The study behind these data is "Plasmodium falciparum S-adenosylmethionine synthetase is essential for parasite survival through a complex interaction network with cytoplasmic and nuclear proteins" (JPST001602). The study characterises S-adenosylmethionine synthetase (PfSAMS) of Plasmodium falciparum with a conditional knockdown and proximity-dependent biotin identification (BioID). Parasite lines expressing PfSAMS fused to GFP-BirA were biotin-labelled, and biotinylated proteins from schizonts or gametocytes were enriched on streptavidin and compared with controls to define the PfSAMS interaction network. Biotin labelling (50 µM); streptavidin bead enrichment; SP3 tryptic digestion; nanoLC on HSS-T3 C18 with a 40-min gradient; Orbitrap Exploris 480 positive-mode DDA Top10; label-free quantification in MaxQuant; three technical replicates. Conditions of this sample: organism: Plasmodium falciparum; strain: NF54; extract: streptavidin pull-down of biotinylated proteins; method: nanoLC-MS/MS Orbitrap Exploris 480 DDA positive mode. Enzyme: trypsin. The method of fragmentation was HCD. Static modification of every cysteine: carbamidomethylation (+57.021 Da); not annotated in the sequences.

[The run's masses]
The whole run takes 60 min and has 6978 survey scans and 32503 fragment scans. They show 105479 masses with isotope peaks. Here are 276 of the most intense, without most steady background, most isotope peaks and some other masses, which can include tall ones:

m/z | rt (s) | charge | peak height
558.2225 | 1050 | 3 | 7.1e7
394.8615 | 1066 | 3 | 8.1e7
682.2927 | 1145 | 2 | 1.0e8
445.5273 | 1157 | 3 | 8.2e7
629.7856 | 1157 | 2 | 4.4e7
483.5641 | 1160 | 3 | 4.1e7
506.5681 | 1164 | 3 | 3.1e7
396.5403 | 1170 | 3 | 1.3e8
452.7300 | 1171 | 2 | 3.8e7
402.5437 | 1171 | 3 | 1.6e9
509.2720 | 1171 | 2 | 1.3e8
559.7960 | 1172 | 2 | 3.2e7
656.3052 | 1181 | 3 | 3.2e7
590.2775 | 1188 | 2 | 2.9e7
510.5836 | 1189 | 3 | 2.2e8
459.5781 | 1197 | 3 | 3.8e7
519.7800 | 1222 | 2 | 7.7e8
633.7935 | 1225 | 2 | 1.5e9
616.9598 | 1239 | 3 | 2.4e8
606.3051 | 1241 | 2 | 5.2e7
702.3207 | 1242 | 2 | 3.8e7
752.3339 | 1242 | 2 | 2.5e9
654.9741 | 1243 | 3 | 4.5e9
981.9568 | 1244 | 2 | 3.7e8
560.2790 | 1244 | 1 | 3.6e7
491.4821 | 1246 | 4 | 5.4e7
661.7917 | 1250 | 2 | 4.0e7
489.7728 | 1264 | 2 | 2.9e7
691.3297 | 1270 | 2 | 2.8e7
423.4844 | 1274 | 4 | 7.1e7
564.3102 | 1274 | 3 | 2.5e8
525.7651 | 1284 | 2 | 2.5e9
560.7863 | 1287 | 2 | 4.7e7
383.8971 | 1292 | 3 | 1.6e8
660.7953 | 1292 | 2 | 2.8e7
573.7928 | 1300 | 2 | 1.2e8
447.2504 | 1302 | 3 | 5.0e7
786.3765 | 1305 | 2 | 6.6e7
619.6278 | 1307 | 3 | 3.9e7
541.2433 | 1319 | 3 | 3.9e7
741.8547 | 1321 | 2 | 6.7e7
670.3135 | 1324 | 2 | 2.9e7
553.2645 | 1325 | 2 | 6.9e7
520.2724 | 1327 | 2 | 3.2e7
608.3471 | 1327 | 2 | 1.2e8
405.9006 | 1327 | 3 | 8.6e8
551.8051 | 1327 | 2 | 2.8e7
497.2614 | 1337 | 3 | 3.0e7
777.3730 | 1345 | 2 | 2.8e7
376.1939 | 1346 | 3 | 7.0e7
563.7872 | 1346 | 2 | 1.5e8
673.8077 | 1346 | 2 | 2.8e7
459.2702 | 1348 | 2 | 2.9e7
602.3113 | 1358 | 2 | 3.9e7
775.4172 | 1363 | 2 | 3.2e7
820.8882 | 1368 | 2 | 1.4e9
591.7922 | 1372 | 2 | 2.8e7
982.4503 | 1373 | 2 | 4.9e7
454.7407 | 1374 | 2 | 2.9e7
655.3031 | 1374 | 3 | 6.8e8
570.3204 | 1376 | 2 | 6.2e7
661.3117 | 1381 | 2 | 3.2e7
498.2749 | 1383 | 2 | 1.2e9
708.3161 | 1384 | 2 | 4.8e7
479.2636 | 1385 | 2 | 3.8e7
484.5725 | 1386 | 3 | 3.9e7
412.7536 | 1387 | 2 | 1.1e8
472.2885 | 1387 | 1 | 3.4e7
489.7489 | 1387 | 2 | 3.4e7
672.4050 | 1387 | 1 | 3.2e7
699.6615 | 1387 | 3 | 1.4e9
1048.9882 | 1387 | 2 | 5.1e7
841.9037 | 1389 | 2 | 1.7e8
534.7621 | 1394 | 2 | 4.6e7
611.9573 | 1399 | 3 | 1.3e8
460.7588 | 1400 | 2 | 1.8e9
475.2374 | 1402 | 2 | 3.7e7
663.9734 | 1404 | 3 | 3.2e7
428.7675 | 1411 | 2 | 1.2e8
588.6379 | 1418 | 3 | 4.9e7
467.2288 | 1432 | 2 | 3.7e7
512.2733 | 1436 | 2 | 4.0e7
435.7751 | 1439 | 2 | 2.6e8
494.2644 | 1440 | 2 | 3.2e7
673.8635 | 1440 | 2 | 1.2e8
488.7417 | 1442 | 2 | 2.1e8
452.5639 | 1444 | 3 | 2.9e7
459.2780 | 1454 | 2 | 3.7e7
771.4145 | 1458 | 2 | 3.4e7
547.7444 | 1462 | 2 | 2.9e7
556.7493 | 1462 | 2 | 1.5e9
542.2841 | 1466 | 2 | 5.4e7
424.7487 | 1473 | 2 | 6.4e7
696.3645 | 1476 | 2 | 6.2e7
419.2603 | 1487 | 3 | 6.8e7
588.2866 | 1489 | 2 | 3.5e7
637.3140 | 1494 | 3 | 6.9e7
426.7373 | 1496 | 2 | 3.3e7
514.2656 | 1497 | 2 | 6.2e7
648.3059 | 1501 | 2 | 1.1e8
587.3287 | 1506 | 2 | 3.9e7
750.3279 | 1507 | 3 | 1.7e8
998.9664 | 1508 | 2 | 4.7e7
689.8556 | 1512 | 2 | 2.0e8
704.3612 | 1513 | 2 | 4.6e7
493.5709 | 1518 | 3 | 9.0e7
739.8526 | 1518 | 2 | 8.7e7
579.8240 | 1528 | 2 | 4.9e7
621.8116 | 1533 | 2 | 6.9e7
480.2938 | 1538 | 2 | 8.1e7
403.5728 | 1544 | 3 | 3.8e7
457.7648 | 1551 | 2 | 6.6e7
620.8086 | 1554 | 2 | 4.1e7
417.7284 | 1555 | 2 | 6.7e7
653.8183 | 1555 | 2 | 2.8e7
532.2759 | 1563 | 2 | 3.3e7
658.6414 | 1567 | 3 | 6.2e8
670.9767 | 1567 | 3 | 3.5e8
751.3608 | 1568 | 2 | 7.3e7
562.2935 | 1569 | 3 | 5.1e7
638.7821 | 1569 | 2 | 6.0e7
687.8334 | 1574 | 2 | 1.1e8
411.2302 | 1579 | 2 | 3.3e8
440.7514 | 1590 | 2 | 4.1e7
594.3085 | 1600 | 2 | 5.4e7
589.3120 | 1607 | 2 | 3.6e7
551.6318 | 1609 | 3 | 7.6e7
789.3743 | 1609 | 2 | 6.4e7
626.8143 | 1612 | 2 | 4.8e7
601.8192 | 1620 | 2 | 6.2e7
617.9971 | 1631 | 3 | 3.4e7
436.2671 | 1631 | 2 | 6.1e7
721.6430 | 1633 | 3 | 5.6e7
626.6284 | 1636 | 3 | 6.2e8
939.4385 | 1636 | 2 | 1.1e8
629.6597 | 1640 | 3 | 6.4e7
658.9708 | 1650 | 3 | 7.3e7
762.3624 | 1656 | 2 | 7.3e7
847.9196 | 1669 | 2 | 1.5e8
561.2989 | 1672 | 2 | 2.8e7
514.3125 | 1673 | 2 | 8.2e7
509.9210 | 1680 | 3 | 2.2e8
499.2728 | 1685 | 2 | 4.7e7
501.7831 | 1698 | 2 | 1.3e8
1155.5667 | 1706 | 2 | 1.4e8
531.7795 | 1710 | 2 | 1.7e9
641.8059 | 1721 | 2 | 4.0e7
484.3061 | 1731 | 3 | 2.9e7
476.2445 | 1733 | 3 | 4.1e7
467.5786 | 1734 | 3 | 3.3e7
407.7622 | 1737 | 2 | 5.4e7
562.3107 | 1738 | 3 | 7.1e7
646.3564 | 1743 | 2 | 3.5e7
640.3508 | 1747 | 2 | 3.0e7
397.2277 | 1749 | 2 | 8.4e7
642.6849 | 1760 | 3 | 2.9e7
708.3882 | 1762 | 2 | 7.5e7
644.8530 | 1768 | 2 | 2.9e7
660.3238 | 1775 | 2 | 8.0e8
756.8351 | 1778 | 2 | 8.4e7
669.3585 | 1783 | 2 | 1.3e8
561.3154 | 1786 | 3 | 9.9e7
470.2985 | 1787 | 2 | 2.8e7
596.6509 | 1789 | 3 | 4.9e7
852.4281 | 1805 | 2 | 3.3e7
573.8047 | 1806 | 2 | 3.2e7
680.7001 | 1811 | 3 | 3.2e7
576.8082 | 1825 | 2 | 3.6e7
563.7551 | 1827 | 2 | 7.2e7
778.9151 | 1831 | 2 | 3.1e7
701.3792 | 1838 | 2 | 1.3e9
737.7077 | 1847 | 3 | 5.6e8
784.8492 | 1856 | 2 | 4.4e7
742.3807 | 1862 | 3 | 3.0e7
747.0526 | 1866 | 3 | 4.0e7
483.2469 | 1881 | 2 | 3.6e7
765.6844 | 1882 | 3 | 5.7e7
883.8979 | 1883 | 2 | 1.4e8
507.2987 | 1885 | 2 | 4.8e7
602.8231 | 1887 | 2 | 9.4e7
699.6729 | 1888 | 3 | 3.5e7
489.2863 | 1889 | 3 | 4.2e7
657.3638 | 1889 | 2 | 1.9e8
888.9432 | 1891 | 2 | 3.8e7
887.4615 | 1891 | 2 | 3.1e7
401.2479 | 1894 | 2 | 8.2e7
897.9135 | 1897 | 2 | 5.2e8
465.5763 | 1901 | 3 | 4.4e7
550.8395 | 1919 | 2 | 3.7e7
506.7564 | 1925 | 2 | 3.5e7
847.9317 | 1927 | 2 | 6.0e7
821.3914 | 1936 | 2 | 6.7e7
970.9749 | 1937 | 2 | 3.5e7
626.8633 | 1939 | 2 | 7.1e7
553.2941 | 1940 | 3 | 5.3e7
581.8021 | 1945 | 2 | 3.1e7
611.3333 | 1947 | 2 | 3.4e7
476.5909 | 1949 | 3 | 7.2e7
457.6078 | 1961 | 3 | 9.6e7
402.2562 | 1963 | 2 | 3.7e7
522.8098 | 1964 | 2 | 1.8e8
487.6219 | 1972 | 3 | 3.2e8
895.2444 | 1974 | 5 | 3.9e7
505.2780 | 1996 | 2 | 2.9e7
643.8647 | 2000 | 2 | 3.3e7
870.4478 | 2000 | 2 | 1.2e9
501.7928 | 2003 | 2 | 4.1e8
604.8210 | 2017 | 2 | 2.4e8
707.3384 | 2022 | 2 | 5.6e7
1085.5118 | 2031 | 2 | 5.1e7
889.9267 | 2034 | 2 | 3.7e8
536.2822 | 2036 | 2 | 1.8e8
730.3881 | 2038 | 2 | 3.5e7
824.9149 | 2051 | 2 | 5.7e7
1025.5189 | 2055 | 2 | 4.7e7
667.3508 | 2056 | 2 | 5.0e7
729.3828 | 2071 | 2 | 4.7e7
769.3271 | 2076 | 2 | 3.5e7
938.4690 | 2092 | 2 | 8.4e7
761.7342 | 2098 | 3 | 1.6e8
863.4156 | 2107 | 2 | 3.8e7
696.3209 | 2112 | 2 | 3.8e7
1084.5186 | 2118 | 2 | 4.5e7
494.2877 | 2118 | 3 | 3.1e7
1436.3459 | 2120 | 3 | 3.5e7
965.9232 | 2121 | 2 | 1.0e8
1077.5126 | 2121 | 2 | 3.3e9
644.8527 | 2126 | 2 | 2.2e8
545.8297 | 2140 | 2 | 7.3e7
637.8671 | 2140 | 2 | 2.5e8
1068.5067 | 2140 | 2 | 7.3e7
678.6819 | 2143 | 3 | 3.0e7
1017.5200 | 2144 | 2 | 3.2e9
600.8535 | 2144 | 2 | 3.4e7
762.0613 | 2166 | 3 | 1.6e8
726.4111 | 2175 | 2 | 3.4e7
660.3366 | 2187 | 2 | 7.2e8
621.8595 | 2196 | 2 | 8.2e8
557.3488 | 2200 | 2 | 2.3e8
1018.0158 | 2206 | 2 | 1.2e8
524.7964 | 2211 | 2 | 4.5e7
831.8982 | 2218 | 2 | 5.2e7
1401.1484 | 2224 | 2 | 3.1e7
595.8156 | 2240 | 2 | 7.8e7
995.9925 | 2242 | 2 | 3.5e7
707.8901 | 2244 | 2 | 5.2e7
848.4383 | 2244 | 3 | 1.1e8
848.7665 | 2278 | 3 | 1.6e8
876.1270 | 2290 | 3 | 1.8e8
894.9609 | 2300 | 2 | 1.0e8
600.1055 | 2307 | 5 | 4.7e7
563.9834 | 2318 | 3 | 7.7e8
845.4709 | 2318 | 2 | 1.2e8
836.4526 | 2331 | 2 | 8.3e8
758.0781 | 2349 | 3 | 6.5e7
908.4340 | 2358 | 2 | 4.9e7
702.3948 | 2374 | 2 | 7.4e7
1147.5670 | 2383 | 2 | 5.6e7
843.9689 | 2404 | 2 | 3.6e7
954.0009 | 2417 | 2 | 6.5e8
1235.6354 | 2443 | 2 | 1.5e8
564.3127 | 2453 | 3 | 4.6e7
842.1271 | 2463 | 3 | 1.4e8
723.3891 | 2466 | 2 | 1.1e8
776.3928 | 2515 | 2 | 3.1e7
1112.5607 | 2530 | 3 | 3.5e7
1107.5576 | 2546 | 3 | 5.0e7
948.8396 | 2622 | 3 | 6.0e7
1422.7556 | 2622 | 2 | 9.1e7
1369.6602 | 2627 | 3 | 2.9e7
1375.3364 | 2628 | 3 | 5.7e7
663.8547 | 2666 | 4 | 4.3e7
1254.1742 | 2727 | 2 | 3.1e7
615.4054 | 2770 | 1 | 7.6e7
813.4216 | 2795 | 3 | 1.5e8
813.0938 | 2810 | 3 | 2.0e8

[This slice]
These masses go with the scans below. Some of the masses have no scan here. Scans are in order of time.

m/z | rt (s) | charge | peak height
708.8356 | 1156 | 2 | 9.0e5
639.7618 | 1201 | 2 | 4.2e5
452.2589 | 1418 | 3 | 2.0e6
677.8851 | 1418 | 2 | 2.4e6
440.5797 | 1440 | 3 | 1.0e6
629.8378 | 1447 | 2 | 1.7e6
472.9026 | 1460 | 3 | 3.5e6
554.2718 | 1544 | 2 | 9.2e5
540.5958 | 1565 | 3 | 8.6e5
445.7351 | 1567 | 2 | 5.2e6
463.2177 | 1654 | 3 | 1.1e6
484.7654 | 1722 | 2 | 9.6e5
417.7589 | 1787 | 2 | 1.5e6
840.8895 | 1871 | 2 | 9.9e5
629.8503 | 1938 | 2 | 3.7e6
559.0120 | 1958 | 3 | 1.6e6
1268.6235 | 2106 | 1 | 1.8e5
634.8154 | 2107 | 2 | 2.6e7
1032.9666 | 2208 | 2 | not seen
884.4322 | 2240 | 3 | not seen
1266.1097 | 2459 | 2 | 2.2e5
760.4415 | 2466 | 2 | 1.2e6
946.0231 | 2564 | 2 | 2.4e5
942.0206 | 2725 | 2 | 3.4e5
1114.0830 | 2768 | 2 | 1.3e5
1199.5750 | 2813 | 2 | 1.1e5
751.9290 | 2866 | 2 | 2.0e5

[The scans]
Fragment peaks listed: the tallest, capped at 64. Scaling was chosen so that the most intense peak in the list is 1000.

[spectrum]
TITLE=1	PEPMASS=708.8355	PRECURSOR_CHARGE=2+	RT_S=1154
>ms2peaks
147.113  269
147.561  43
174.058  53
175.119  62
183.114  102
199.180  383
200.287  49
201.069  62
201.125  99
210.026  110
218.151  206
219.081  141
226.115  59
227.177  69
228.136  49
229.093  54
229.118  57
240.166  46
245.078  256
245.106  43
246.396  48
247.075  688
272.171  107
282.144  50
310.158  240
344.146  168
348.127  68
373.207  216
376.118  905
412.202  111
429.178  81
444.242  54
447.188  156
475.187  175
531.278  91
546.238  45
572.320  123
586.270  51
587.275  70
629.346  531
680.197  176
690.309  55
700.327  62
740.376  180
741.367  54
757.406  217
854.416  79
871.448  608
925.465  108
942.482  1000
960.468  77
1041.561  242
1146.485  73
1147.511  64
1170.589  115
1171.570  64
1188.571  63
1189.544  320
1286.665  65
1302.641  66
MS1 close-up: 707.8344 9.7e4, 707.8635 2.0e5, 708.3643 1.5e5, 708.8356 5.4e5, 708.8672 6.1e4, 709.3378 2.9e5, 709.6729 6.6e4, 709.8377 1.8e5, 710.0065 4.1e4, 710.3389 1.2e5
ID: MDEVANQGK(bio)AK - very likely
Ions assigned:
mz,ion
147.113,y1
201.125,y2-17
218.151,y2
219.081,a2
229.118,EV internal
245.078,DE internal
247.075,b2
344.146,DEV internal
348.127,a3
376.118,b3
412.202,GK(bio) internal
475.187,b4
572.320,y3
629.346,y4
700.327,parent-17^2
740.376,y5-17
757.406,y5
854.416,y6-17
871.448,y6
925.465,y7-17
942.482,y7
1041.561,y8
1170.589,y9

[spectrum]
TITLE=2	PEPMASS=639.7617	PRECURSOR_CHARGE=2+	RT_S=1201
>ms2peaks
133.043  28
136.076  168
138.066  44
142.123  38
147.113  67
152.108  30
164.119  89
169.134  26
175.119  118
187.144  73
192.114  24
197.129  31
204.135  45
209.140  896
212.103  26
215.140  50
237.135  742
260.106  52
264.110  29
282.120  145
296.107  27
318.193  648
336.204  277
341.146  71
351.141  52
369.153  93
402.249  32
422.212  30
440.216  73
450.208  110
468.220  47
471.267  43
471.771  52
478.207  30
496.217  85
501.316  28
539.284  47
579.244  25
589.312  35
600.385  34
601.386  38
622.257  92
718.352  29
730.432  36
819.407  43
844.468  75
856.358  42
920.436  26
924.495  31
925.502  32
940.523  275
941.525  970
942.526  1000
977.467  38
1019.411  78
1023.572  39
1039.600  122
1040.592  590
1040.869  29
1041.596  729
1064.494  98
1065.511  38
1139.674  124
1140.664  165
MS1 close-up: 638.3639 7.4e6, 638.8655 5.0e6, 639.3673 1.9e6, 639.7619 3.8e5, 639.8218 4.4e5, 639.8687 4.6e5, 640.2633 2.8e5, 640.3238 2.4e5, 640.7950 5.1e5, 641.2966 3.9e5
ID: VCYNYEMN(deam)GK - toss-up
Ions assigned:
mz,ion
133.043,imm(C(cam))
136.076,imm(Y)
147.113,y1
204.135,y2
260.106,b2
450.208,y4
579.244,y5
856.358,y7
1019.411,y8

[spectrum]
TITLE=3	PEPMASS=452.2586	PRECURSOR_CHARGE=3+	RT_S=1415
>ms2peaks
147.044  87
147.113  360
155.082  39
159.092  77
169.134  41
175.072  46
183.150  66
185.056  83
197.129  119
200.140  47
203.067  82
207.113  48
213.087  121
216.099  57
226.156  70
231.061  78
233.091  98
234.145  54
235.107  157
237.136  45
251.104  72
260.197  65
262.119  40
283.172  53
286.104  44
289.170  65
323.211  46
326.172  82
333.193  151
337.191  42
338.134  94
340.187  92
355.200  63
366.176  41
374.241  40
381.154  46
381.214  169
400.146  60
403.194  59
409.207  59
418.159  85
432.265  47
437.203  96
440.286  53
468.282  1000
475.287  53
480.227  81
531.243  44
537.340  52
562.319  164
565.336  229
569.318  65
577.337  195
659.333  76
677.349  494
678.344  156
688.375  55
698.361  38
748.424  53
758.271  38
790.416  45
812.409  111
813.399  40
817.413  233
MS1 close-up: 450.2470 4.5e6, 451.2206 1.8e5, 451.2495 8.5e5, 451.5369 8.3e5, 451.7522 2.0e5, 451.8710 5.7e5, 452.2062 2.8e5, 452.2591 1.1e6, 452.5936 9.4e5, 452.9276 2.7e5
ID: KPEIPIDSTNIK - near certain
Ions assigned:
mz,ion
147.113,y1
175.072,DS-28 internal
185.056,DS-18 internal
203.067,DS internal
216.099,TN internal
226.156,b2
260.197,y2
283.172,b5^2
326.172,PID internal
337.191,b3-18
340.187,PEI internal
355.200,b3
374.241,y3
418.159,DSTN internal
440.286,a4
468.282,b4
475.287,y4
537.340,a5
562.319,y5
565.336,b5
659.333,y6-18
677.349,y6
Likely interfering peptide: YDDFNEHVWK (3+), giving y2 333.193, y3 432.265, y4 569.318, y5 698.361, y6 812.409

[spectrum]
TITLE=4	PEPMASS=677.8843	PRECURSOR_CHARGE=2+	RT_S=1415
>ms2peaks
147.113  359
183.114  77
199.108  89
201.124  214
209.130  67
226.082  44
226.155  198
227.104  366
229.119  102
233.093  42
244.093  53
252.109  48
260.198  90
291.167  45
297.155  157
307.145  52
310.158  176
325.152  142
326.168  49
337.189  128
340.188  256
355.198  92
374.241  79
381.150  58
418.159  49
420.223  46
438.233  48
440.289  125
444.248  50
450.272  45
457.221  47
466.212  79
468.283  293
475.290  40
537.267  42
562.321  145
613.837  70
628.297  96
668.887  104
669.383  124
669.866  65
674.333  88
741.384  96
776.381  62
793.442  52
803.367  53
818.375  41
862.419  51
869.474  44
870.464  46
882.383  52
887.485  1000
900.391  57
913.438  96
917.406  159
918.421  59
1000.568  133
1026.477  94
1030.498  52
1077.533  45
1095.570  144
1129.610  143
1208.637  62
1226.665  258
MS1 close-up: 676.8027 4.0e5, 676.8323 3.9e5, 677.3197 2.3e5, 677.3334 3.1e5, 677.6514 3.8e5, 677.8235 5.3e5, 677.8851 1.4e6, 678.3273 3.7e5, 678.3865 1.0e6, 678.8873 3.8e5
The same neutral mass as scan 3, in a different charge state and at about the same time. Recurring here: that scan's b2, b3, b4, y1, y2, y3, y4 and y5.
ID: KPEIPIDSTNIK - near certain
Ions assigned:
mz,ion
147.113,y1
199.108,PE-28 internal
201.124,ID-28 internal
209.130,b2-17
226.155,b2
227.104,PE internal
229.119,ID internal
260.198,y2
337.189,b3-18
340.188,PEI internal
355.198,b3
374.241,y3
418.159,DSTN internal
440.289,a4
444.248,y8^2
450.272,b4-18
468.283,b4
475.290,y4
562.321,y5
613.837,y11^2
628.297,PIDSTN internal
793.442,b7
869.474,y8-18
870.464,y8-17
887.485,y8
1000.568,y9
1095.570,b10
1129.610,y10
1226.665,y11

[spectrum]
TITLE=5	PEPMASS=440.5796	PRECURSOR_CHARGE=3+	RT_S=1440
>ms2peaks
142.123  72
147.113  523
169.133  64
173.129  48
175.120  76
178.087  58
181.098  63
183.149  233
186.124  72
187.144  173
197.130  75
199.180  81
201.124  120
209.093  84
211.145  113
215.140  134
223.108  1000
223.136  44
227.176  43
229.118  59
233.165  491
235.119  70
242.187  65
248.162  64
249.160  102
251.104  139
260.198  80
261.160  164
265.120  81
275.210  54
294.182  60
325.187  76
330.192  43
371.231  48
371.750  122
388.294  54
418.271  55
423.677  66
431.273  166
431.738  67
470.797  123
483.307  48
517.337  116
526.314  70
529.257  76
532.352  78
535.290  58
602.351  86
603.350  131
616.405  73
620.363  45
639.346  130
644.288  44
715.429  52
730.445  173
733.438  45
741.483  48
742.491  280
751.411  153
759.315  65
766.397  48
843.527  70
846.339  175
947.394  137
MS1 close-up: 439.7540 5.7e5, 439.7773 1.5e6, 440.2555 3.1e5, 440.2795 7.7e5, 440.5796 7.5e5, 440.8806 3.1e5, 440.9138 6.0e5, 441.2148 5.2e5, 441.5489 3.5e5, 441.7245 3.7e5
ID: SYEPINVELKK - near certain
Ions assigned:
mz,ion
147.113,y1
223.108,a2
251.104,b2
275.210,y2
325.187,PIN internal
371.231,ELK internal
388.294,y3
470.797,y8^2
517.337,y4
526.314,y9-18^2
616.405,y5
730.445,y6
843.527,y7

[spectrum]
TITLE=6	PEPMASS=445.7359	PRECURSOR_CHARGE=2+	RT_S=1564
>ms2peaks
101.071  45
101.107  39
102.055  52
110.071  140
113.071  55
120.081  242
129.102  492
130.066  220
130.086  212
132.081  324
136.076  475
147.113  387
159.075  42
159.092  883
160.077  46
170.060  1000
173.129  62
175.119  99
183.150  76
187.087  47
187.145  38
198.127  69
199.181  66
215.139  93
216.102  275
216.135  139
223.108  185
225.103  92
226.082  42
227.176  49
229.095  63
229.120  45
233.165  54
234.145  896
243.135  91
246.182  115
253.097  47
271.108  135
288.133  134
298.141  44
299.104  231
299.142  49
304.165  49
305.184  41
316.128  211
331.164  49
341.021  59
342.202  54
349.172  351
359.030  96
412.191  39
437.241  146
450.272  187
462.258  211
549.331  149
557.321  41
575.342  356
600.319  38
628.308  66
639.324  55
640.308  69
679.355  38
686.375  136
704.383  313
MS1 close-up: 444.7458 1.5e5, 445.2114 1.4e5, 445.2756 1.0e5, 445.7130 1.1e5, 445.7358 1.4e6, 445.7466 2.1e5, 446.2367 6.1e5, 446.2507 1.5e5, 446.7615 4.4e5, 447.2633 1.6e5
ID: WEIIDSK - near certain
Ions assigned:
mz,ion
101.107,imm(K)
102.055,imm(E)
129.102,y1-18
130.086,y1-17
147.113,y1
159.092,imm(W)
199.181,II-28 internal
215.139,EI-28 internal
216.135,y2-18
227.176,II internal
229.120,ID internal
234.145,y2
243.135,EI internal
288.133,a2
316.128,b2
331.164,y3-18
342.202,IID internal
349.172,y3
462.258,y4
575.342,y5
686.375,y6-18
704.383,y6

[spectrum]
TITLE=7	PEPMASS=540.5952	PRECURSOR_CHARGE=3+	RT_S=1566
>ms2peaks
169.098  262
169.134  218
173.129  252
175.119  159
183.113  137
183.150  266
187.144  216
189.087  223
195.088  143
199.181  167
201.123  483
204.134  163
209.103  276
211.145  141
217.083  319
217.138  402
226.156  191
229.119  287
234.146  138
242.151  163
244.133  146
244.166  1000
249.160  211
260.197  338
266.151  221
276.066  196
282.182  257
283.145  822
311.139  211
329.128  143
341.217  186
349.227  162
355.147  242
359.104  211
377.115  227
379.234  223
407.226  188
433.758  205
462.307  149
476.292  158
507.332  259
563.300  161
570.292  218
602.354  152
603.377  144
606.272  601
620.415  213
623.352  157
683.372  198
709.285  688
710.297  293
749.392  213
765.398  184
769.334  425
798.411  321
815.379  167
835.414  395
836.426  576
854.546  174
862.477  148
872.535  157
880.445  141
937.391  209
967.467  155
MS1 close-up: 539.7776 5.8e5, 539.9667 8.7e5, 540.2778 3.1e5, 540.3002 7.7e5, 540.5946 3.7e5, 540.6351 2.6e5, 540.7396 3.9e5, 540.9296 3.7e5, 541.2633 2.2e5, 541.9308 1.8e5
ID: LGHGNDDIDIYYPK - very likely
Ions assigned:
mz,ion
226.156,y2-18
244.166,y2
355.147,b7^2
407.226,y3
570.292,y4
683.372,y5
709.285,b7
798.411,y6
937.391,b9

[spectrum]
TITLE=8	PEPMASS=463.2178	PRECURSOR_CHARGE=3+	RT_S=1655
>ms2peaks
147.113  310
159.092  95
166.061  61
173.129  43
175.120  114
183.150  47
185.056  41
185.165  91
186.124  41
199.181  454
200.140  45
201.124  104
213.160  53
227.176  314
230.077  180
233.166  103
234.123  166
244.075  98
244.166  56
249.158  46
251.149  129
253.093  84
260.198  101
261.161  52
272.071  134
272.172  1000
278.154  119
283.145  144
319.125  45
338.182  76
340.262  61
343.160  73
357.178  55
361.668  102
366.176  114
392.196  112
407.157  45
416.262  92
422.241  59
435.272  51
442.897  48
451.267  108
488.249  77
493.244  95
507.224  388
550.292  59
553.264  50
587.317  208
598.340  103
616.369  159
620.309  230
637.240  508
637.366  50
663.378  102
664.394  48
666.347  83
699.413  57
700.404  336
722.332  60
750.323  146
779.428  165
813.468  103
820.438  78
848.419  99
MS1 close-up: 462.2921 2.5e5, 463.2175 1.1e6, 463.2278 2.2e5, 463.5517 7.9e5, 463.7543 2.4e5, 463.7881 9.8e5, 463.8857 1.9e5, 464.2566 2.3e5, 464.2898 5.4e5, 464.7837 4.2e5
ID: ECLHDIIDNMK - near certain
Ions assigned:
mz,ion
147.113,y1
272.071,b2-18
278.154,y2
319.125,b5-18^2
343.160,IDN internal
366.176,LHD internal
392.196,y3
493.244,y8^2
507.224,y4
620.309,y5
637.240,b5-18
750.323,b6-18
848.419,y7
Likely interfering peptide: LLIVTDPR (2+), giving y1 175.120, b2 227.176, y2 272.172, b3 340.262, y4 488.249, y5 587.317, y6 700.404

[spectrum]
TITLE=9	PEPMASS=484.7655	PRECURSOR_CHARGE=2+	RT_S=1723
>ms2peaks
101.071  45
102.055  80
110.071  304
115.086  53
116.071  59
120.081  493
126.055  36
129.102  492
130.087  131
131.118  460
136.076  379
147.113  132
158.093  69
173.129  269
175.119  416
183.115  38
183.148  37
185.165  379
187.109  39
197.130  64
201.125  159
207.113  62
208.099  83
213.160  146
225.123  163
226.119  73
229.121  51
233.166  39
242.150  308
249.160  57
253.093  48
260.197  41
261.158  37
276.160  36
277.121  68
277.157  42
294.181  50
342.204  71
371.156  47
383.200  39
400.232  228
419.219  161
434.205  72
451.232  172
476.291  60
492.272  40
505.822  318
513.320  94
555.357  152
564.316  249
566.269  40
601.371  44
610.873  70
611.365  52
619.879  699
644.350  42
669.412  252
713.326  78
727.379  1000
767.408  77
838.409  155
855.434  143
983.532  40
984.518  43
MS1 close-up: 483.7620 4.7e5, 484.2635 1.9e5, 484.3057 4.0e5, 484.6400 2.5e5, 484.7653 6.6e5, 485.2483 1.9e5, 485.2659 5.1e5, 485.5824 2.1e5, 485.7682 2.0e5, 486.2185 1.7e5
ID: LQYLFER - near certain
Ions assigned:
mz,ion
101.071,imm(Q)
102.055,imm(E)
120.081,imm(F)
136.076,imm(Y)
158.093,y1-17
175.119,y1
225.123,b2-17
242.150,b2
419.219,y6-18^2
434.205,y3-17
451.232,y3
564.316,y4
727.379,y5
838.409,y6-17
855.434,y6

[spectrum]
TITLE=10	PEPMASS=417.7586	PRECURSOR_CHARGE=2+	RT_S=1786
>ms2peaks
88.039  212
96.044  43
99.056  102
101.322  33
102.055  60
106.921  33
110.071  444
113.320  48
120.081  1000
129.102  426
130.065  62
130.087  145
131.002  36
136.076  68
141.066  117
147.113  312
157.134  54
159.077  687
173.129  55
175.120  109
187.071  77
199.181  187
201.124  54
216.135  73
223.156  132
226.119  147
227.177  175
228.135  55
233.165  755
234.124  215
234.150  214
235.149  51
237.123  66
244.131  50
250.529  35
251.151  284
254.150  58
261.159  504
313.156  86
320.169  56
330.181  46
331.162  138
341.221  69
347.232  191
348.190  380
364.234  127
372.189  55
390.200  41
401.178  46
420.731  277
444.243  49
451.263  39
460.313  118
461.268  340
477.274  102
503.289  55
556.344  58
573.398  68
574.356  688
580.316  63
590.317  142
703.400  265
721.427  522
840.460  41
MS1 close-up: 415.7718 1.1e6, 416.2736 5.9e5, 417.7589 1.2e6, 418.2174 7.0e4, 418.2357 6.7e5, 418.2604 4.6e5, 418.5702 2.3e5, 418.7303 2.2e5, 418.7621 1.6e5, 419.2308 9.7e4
ID: IFLLNSK - very likely
Ions assigned:
mz,ion
120.081,imm(F)
129.102,y1-18
130.087,y1-17
147.113,y1
199.181,LL-28 internal
216.135,y2-18
227.177,LL internal
228.135,LN internal
233.165,a2
261.159,b2
330.181,y3-18
331.162,y3-17
341.221,LLN internal
348.190,y3
444.243,y4-17
461.268,y4
556.344,y5-18
574.356,y5
721.427,y6
Likely interfering peptide: DAILHLSLENK (3+), giving b2 187.071, y3 390.200, y5 590.317, y6 703.400, y7 840.460

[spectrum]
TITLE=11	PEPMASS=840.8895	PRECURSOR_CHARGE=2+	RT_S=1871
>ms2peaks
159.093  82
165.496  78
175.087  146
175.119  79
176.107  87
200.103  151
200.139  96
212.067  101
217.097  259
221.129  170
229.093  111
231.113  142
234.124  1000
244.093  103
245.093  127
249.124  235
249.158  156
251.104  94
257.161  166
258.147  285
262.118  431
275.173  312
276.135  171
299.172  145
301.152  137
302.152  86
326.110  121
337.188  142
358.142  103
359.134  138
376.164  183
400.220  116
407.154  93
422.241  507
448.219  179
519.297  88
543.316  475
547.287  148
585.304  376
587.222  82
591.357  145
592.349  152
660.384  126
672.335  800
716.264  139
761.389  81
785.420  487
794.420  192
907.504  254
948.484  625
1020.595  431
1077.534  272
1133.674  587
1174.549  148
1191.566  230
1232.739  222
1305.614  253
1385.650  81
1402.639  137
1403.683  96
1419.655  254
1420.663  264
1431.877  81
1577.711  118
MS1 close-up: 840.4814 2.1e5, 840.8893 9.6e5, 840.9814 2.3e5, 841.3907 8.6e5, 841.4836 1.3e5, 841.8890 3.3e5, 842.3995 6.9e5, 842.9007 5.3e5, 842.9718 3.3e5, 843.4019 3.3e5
ID: NFNNNEYLSYFQK - near certain
Ions assigned:
mz,ion
229.093,NN internal
234.124,a2
244.093,NE internal
245.093,b2-17
251.104,SY internal
257.161,y2-18
258.147,y2-17
262.118,b2
275.173,y2
276.135,FQ internal
359.134,b3-17
376.164,b3
407.154,NEY internal
422.241,y3
585.304,y4
587.222,b5-17
672.335,y5
716.264,b6-17
785.420,y6
948.484,y7
1077.534,y8
1174.549,y9-17
1191.566,y9
1305.614,y10
1402.639,y11-17
1419.655,y11
1420.663,y11 13C
Likely interfering peptide: FTAQVIILNHPGEIK (2+), giving b2 249.124, b4 448.219, y5 543.316, b5 547.287, y7 794.420, y8 907.504, y10 1133.674, y11 1232.739

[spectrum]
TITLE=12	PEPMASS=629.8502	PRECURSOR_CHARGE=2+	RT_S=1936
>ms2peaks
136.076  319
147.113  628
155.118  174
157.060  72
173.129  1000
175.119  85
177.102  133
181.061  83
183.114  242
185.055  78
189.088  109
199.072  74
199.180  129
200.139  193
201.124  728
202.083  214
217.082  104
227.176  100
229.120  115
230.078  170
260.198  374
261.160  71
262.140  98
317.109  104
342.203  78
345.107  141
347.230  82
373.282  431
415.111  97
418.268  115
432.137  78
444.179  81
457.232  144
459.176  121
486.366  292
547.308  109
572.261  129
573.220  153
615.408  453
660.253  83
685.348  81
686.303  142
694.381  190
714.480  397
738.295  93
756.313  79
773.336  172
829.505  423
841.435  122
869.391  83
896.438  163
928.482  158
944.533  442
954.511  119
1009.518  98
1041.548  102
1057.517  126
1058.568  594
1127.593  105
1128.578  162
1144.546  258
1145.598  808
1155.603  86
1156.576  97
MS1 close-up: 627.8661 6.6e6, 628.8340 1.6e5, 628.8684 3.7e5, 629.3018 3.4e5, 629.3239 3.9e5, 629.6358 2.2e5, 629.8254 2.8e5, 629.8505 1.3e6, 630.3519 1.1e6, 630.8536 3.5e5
ID: LSNDDVEILLK - near certain
Ions assigned:
mz,ion
147.113,y1
173.129,a2
183.114,b2-18
199.180,IL-28 internal
201.124,b2
202.083,SN internal
227.176,IL internal
229.120,VE internal
230.078,ND internal
260.198,y2
317.109,SND internal
342.203,VEI internal
345.107,NDD internal
373.282,y3
432.137,SNDD internal
457.232,DVEI internal
459.176,DDVE internal
486.366,y4
615.408,y5
714.480,y6
756.313,b7-17
773.336,b7
829.505,y7
869.391,b8-17
944.533,y8
1041.548,y9-17
1058.568,y9
1127.593,y10-18
1128.578,y10-17
1145.598,y10
Likely interfering peptide: ISESFFEASLK (2+), giving y3 347.230, y4 418.268, y5 547.308, y6 694.381, y8 928.482, y9 1057.517

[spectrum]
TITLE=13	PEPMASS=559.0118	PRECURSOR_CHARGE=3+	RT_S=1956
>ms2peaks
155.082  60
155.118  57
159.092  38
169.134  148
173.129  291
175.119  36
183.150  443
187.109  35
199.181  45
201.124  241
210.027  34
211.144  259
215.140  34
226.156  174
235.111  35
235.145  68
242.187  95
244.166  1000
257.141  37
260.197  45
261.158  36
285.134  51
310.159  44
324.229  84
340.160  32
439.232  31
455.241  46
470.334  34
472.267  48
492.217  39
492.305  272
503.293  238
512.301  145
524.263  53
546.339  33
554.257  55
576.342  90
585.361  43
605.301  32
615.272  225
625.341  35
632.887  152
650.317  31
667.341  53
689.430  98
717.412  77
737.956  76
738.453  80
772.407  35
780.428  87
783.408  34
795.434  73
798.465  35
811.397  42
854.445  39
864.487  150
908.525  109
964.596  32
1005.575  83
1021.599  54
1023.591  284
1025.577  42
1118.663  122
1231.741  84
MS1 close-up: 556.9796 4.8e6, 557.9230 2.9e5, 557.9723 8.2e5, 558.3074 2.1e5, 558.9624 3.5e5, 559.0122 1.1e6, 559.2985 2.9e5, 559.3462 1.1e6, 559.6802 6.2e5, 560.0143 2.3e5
ID: LSPIIKPQNVDLIPK - near certain
Ions assigned:
mz,ion
173.129,a2
183.150,PI-28 internal
201.124,b2
211.144,PI internal
226.156,y2-18
242.187,IK internal
244.166,y2
324.229,PII internal
340.160,PQN internal
439.232,PQNV internal
470.334,y4
492.305,y13^3
503.293,y9-18^2
512.301,y9^2
554.257,PQNVD internal
576.342,y10^2
585.361,y5
632.887,y11^2
667.341,PQNVDL internal
689.430,y12^2
737.956,y13^2
738.453,y13^2 13C
798.465,y7
908.525,y8-18
1005.575,y9-18
1023.591,y9

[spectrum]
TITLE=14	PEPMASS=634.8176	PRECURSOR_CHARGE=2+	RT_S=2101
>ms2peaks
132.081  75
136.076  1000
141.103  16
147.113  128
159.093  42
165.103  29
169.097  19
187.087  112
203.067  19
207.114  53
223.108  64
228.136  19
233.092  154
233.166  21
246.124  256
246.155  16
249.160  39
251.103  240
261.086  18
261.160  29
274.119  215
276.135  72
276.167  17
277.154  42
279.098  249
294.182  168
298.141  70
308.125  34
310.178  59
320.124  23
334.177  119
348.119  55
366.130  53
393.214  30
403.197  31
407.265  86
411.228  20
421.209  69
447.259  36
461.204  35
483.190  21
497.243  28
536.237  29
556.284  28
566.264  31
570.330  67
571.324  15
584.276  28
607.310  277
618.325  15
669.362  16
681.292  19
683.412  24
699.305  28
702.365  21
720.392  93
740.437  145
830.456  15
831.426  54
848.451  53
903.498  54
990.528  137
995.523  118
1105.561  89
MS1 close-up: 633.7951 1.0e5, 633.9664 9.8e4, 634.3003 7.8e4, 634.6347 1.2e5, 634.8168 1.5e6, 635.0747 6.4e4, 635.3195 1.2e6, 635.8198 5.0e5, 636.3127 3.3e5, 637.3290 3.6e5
ID: YDSYGLYIFK - near certain
Ions assigned:
mz,ion
136.076,imm(Y)
147.113,y1
203.067,DS internal
233.166,IF-28 internal
251.103,a2
261.086,b2-18
261.160,IF internal
277.154,y2-17
279.098,b2
294.182,y2
308.125,SYG internal
334.177,YGL internal
348.119,b3-18
366.130,b3
407.265,y3
421.209,SYGL internal
447.259,GLYI internal
497.243,YGLY internal
570.330,y4
681.292,b6-18
683.412,y5
699.305,b6
740.437,y6
903.498,y7
990.528,y8
1105.561,y9

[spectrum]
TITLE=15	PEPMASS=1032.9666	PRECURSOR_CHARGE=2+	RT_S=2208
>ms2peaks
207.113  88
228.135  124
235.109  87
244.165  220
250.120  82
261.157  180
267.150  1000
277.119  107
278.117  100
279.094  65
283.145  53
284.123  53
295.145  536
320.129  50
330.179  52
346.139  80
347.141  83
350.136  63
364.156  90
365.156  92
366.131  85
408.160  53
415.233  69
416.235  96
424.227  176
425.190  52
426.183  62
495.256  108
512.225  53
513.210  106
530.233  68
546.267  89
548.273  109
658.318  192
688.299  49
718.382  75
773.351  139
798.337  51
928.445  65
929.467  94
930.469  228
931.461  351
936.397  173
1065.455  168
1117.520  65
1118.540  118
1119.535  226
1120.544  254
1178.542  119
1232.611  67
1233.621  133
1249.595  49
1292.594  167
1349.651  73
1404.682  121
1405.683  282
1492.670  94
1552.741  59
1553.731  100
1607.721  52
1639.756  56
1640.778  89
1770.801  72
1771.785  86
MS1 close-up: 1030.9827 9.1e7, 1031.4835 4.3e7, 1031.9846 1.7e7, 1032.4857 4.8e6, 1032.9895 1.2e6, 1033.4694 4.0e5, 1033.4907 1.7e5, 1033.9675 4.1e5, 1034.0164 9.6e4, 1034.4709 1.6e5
ID: FFYDSLNLEYDYAYNK - near certain
Ions assigned:
mz,ion
207.113,YA-28 internal
228.135,LN internal
235.109,YA internal
261.157,y2
267.150,a2
295.145,b2
350.136,DYA internal
366.131,YDS internal
424.227,y3
495.256,y4
658.318,y5
773.351,b6
936.397,y7
1065.455,y8
1178.542,y9
1292.594,b10
1405.683,y11
1492.670,y12
1607.721,y13
1770.801,y14

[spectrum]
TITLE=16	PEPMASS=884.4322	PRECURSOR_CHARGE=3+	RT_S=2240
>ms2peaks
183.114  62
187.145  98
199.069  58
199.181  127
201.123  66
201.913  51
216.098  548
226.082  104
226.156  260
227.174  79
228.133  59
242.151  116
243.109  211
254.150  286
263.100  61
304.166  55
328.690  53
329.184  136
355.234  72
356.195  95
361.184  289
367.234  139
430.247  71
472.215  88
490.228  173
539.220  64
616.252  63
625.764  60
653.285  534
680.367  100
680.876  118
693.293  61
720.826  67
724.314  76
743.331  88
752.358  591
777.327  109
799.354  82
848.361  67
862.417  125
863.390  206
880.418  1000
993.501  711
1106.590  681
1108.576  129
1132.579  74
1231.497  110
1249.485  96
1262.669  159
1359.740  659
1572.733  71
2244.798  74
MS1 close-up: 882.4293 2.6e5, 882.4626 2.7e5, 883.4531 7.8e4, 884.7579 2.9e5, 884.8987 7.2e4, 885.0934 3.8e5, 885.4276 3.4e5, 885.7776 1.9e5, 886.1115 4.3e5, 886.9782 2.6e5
ID: unidentified

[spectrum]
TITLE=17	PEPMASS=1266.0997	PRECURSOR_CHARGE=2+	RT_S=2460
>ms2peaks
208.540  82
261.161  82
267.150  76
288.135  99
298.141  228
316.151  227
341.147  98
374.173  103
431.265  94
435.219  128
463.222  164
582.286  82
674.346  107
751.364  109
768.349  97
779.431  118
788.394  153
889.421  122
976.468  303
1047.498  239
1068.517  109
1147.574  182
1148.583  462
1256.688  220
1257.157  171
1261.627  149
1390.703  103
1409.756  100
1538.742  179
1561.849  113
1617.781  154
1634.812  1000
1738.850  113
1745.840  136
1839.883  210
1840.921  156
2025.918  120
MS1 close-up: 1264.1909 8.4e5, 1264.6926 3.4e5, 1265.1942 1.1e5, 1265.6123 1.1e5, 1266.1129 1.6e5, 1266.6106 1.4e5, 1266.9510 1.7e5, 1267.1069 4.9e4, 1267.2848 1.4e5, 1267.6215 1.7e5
ID: AEASFWTAEEIDLSSDLKDFEK - toss-up
Ions assigned:
mz,ion
341.147,b4-18
779.431,y6
1068.517,y9
1538.742,y13
1738.850,y15
1839.883,y16

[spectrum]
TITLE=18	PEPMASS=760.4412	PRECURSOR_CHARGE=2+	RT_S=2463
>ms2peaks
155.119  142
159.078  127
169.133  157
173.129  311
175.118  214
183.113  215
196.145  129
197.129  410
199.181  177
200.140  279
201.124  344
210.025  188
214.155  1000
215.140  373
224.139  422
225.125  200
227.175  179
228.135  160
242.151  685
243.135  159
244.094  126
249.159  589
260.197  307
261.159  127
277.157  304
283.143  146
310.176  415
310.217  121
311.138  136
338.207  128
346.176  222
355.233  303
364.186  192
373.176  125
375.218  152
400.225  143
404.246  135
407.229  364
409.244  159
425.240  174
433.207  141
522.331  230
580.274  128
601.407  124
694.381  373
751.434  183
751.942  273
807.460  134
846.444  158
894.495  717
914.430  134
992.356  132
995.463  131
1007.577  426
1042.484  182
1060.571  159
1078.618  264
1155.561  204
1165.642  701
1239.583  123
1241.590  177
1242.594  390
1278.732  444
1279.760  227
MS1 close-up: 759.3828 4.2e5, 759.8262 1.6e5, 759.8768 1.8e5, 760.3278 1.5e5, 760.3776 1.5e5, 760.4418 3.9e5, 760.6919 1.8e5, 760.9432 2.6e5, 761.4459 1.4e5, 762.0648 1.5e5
ID: QLISALSLGDLVYK - near certain
Ions assigned:
mz,ion
159.078,SA internal
173.129,IS-28 internal
183.113,IS-18 internal
199.181,LI-28 internal
201.124,IS internal
214.155,a2
224.139,b2-18
225.125,b2-17
227.175,LI internal
242.151,b2
310.176,y2
338.207,b3-17
355.233,b3
409.244,y3
425.240,b4-17
522.331,y4
694.381,y6
751.434,parent-18^2
751.942,parent-18^2 13C
807.460,y7
894.495,y8
1007.577,y9
1078.618,y10
1165.642,y11
1278.732,y12

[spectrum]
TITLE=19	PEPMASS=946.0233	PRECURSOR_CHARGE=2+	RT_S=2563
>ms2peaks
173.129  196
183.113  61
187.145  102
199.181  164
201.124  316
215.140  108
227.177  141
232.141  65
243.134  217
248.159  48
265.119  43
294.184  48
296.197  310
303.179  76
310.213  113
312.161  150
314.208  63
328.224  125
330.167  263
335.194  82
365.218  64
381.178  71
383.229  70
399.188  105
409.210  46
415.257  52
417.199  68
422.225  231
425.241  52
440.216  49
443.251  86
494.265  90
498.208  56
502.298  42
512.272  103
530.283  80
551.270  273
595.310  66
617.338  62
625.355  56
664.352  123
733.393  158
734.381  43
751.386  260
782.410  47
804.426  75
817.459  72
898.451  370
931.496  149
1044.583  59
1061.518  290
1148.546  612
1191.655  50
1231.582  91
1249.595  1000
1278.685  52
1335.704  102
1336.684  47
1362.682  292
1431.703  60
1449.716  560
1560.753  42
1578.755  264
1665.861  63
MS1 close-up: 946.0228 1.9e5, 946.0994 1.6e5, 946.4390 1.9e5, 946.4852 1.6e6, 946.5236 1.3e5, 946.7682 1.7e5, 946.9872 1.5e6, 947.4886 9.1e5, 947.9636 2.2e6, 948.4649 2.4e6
ID: LITLN(deam)GSFINSLSNIAGR - very likely
Ions assigned:
mz,ion
199.181,a2
227.177,b2
232.141,y2
303.179,y3
310.213,b3-18
328.224,b3
617.338,y6
782.410,y15^2
817.459,y8
931.496,y9
1044.583,y10
1191.655,y11
1278.685,y12
1335.704,y13

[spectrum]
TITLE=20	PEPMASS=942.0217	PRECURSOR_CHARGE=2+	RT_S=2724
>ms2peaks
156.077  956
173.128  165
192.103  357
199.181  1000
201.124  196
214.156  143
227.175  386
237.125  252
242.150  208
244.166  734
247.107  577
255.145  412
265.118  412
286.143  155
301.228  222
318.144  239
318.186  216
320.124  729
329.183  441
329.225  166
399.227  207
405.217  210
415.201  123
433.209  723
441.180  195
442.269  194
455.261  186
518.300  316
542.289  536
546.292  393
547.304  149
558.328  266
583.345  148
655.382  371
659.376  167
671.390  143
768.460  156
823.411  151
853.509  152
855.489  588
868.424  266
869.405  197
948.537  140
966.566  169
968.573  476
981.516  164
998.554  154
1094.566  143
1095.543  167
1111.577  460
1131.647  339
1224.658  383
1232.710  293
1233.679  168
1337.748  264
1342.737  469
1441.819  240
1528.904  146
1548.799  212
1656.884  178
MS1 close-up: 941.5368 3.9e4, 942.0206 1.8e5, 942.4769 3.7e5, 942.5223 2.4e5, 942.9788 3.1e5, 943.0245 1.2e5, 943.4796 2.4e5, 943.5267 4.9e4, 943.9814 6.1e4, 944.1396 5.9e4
ID: IIDGFLINYYISNIPK - very likely
Ions assigned:
mz,ion
199.181,a2
227.175,b2
244.166,y2
320.124,DGF internal
399.227,b4
433.209,IDGF internal
441.180,NYY internal
518.300,a5
546.292,b5
558.328,y5
659.376,b6
1094.566,y9-17
1111.577,y9
1224.658,y10
1337.748,y11
1656.884,y14

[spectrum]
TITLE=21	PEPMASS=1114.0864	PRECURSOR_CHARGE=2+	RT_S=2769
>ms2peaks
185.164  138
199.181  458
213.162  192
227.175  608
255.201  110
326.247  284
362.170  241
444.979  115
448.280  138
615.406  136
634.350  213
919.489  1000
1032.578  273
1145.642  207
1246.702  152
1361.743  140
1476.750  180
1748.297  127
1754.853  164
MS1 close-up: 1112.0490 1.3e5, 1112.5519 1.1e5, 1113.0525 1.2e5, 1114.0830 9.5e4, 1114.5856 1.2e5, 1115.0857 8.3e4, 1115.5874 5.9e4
ID: LIVFDYDDTILPTSWITSK - near certain
Ions assigned:
mz,ion
185.164,IV-28 internal
199.181,a2
213.162,IV internal
227.175,b2
326.247,b3
362.170,VFD internal
448.280,y4
634.350,y5
919.489,y8
1032.578,y9
1145.642,y10
1246.702,y11
1361.743,y12
1476.750,y13
1754.853,y15

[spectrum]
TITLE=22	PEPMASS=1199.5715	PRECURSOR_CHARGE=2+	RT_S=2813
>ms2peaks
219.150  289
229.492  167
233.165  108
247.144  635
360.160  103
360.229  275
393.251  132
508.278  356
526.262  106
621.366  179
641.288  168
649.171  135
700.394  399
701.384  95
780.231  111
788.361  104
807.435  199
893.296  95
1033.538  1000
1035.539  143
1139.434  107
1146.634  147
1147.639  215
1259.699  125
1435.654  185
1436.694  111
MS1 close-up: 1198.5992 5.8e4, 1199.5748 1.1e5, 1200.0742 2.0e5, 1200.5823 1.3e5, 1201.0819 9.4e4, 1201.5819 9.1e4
ID: VFIMDDCEEIIPEWLN(deam)FVK - near certain
Ions assigned:
mz,ion
219.150,a2
247.144,b2
360.160,IMD internal
360.229,b3
393.251,y3
508.278,y4
621.366,y5
788.361,PEWLN(deam)F internal
807.435,y6
1033.538,y8
1139.434,b9
1146.634,y9
1259.699,y10

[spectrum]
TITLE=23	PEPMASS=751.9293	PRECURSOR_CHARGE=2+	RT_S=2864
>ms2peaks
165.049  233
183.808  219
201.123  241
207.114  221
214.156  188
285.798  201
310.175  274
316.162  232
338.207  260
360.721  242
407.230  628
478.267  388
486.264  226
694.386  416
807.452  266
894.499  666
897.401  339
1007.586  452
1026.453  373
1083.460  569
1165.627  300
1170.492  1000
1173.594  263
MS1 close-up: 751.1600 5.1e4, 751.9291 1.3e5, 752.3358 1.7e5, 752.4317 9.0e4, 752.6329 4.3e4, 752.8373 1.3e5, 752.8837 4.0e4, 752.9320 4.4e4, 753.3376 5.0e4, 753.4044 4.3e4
Compared with scan 18, the neutral mass is about 17.02 Da lighter. Shared peaks include that scan's y2, y6, y7, y8, y9 and y11. Moved by the same mass: scan 18's b3 to 338.207.
ID: (pyro)-QLISALSLGDLVYK - very likely
Ions assigned:
mz,ion
201.123,IS internal
207.114,b2-18
310.175,y2
338.207,b3
407.230,b4-18
478.267,b5-18
694.386,y6
807.452,y7
894.499,y8
1007.586,y9
1165.627,y11

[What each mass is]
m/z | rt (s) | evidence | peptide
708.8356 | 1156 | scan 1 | MDEVANQGK(bio)AK
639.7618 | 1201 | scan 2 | VCYNYEMN(deam)GK (only a guess)
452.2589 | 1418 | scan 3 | KPEIPIDSTNIK
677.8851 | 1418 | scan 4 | KPEIPIDSTNIK
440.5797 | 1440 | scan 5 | SYEPINVELKK
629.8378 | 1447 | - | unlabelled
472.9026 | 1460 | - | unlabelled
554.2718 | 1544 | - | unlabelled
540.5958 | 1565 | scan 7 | LGHGNDDIDIYYPK
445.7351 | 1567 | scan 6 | WEIIDSK
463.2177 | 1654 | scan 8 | ECLHDIIDNMK
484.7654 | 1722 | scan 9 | LQYLFER
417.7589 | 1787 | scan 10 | IFLLNSK
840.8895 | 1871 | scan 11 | NFNNNEYLSYFQK
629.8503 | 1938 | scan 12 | LSNDDVEILLK
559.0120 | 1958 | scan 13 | LSPIIKPQNVDLIPK
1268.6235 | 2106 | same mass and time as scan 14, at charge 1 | YDSYGLYIFK
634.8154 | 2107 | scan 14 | YDSYGLYIFK
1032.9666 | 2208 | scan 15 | FFYDSLNLEYDYAYNK
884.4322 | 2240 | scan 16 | unlabelled
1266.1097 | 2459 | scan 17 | AEASFWTAEEIDLSSDLKDFEK (uncertain)
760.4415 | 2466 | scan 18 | QLISALSLGDLVYK
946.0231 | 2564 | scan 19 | LITLN(deam)GSFINSLSNIAGR
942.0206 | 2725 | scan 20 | IIDGFLINYYISNIPK
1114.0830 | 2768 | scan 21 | LIVFDYDDTILPTSWITSK
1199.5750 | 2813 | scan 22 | VFIMDDCEEIIPEWLN(deam)FVK
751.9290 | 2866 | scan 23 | (pyro)-QLISALSLGDLVYK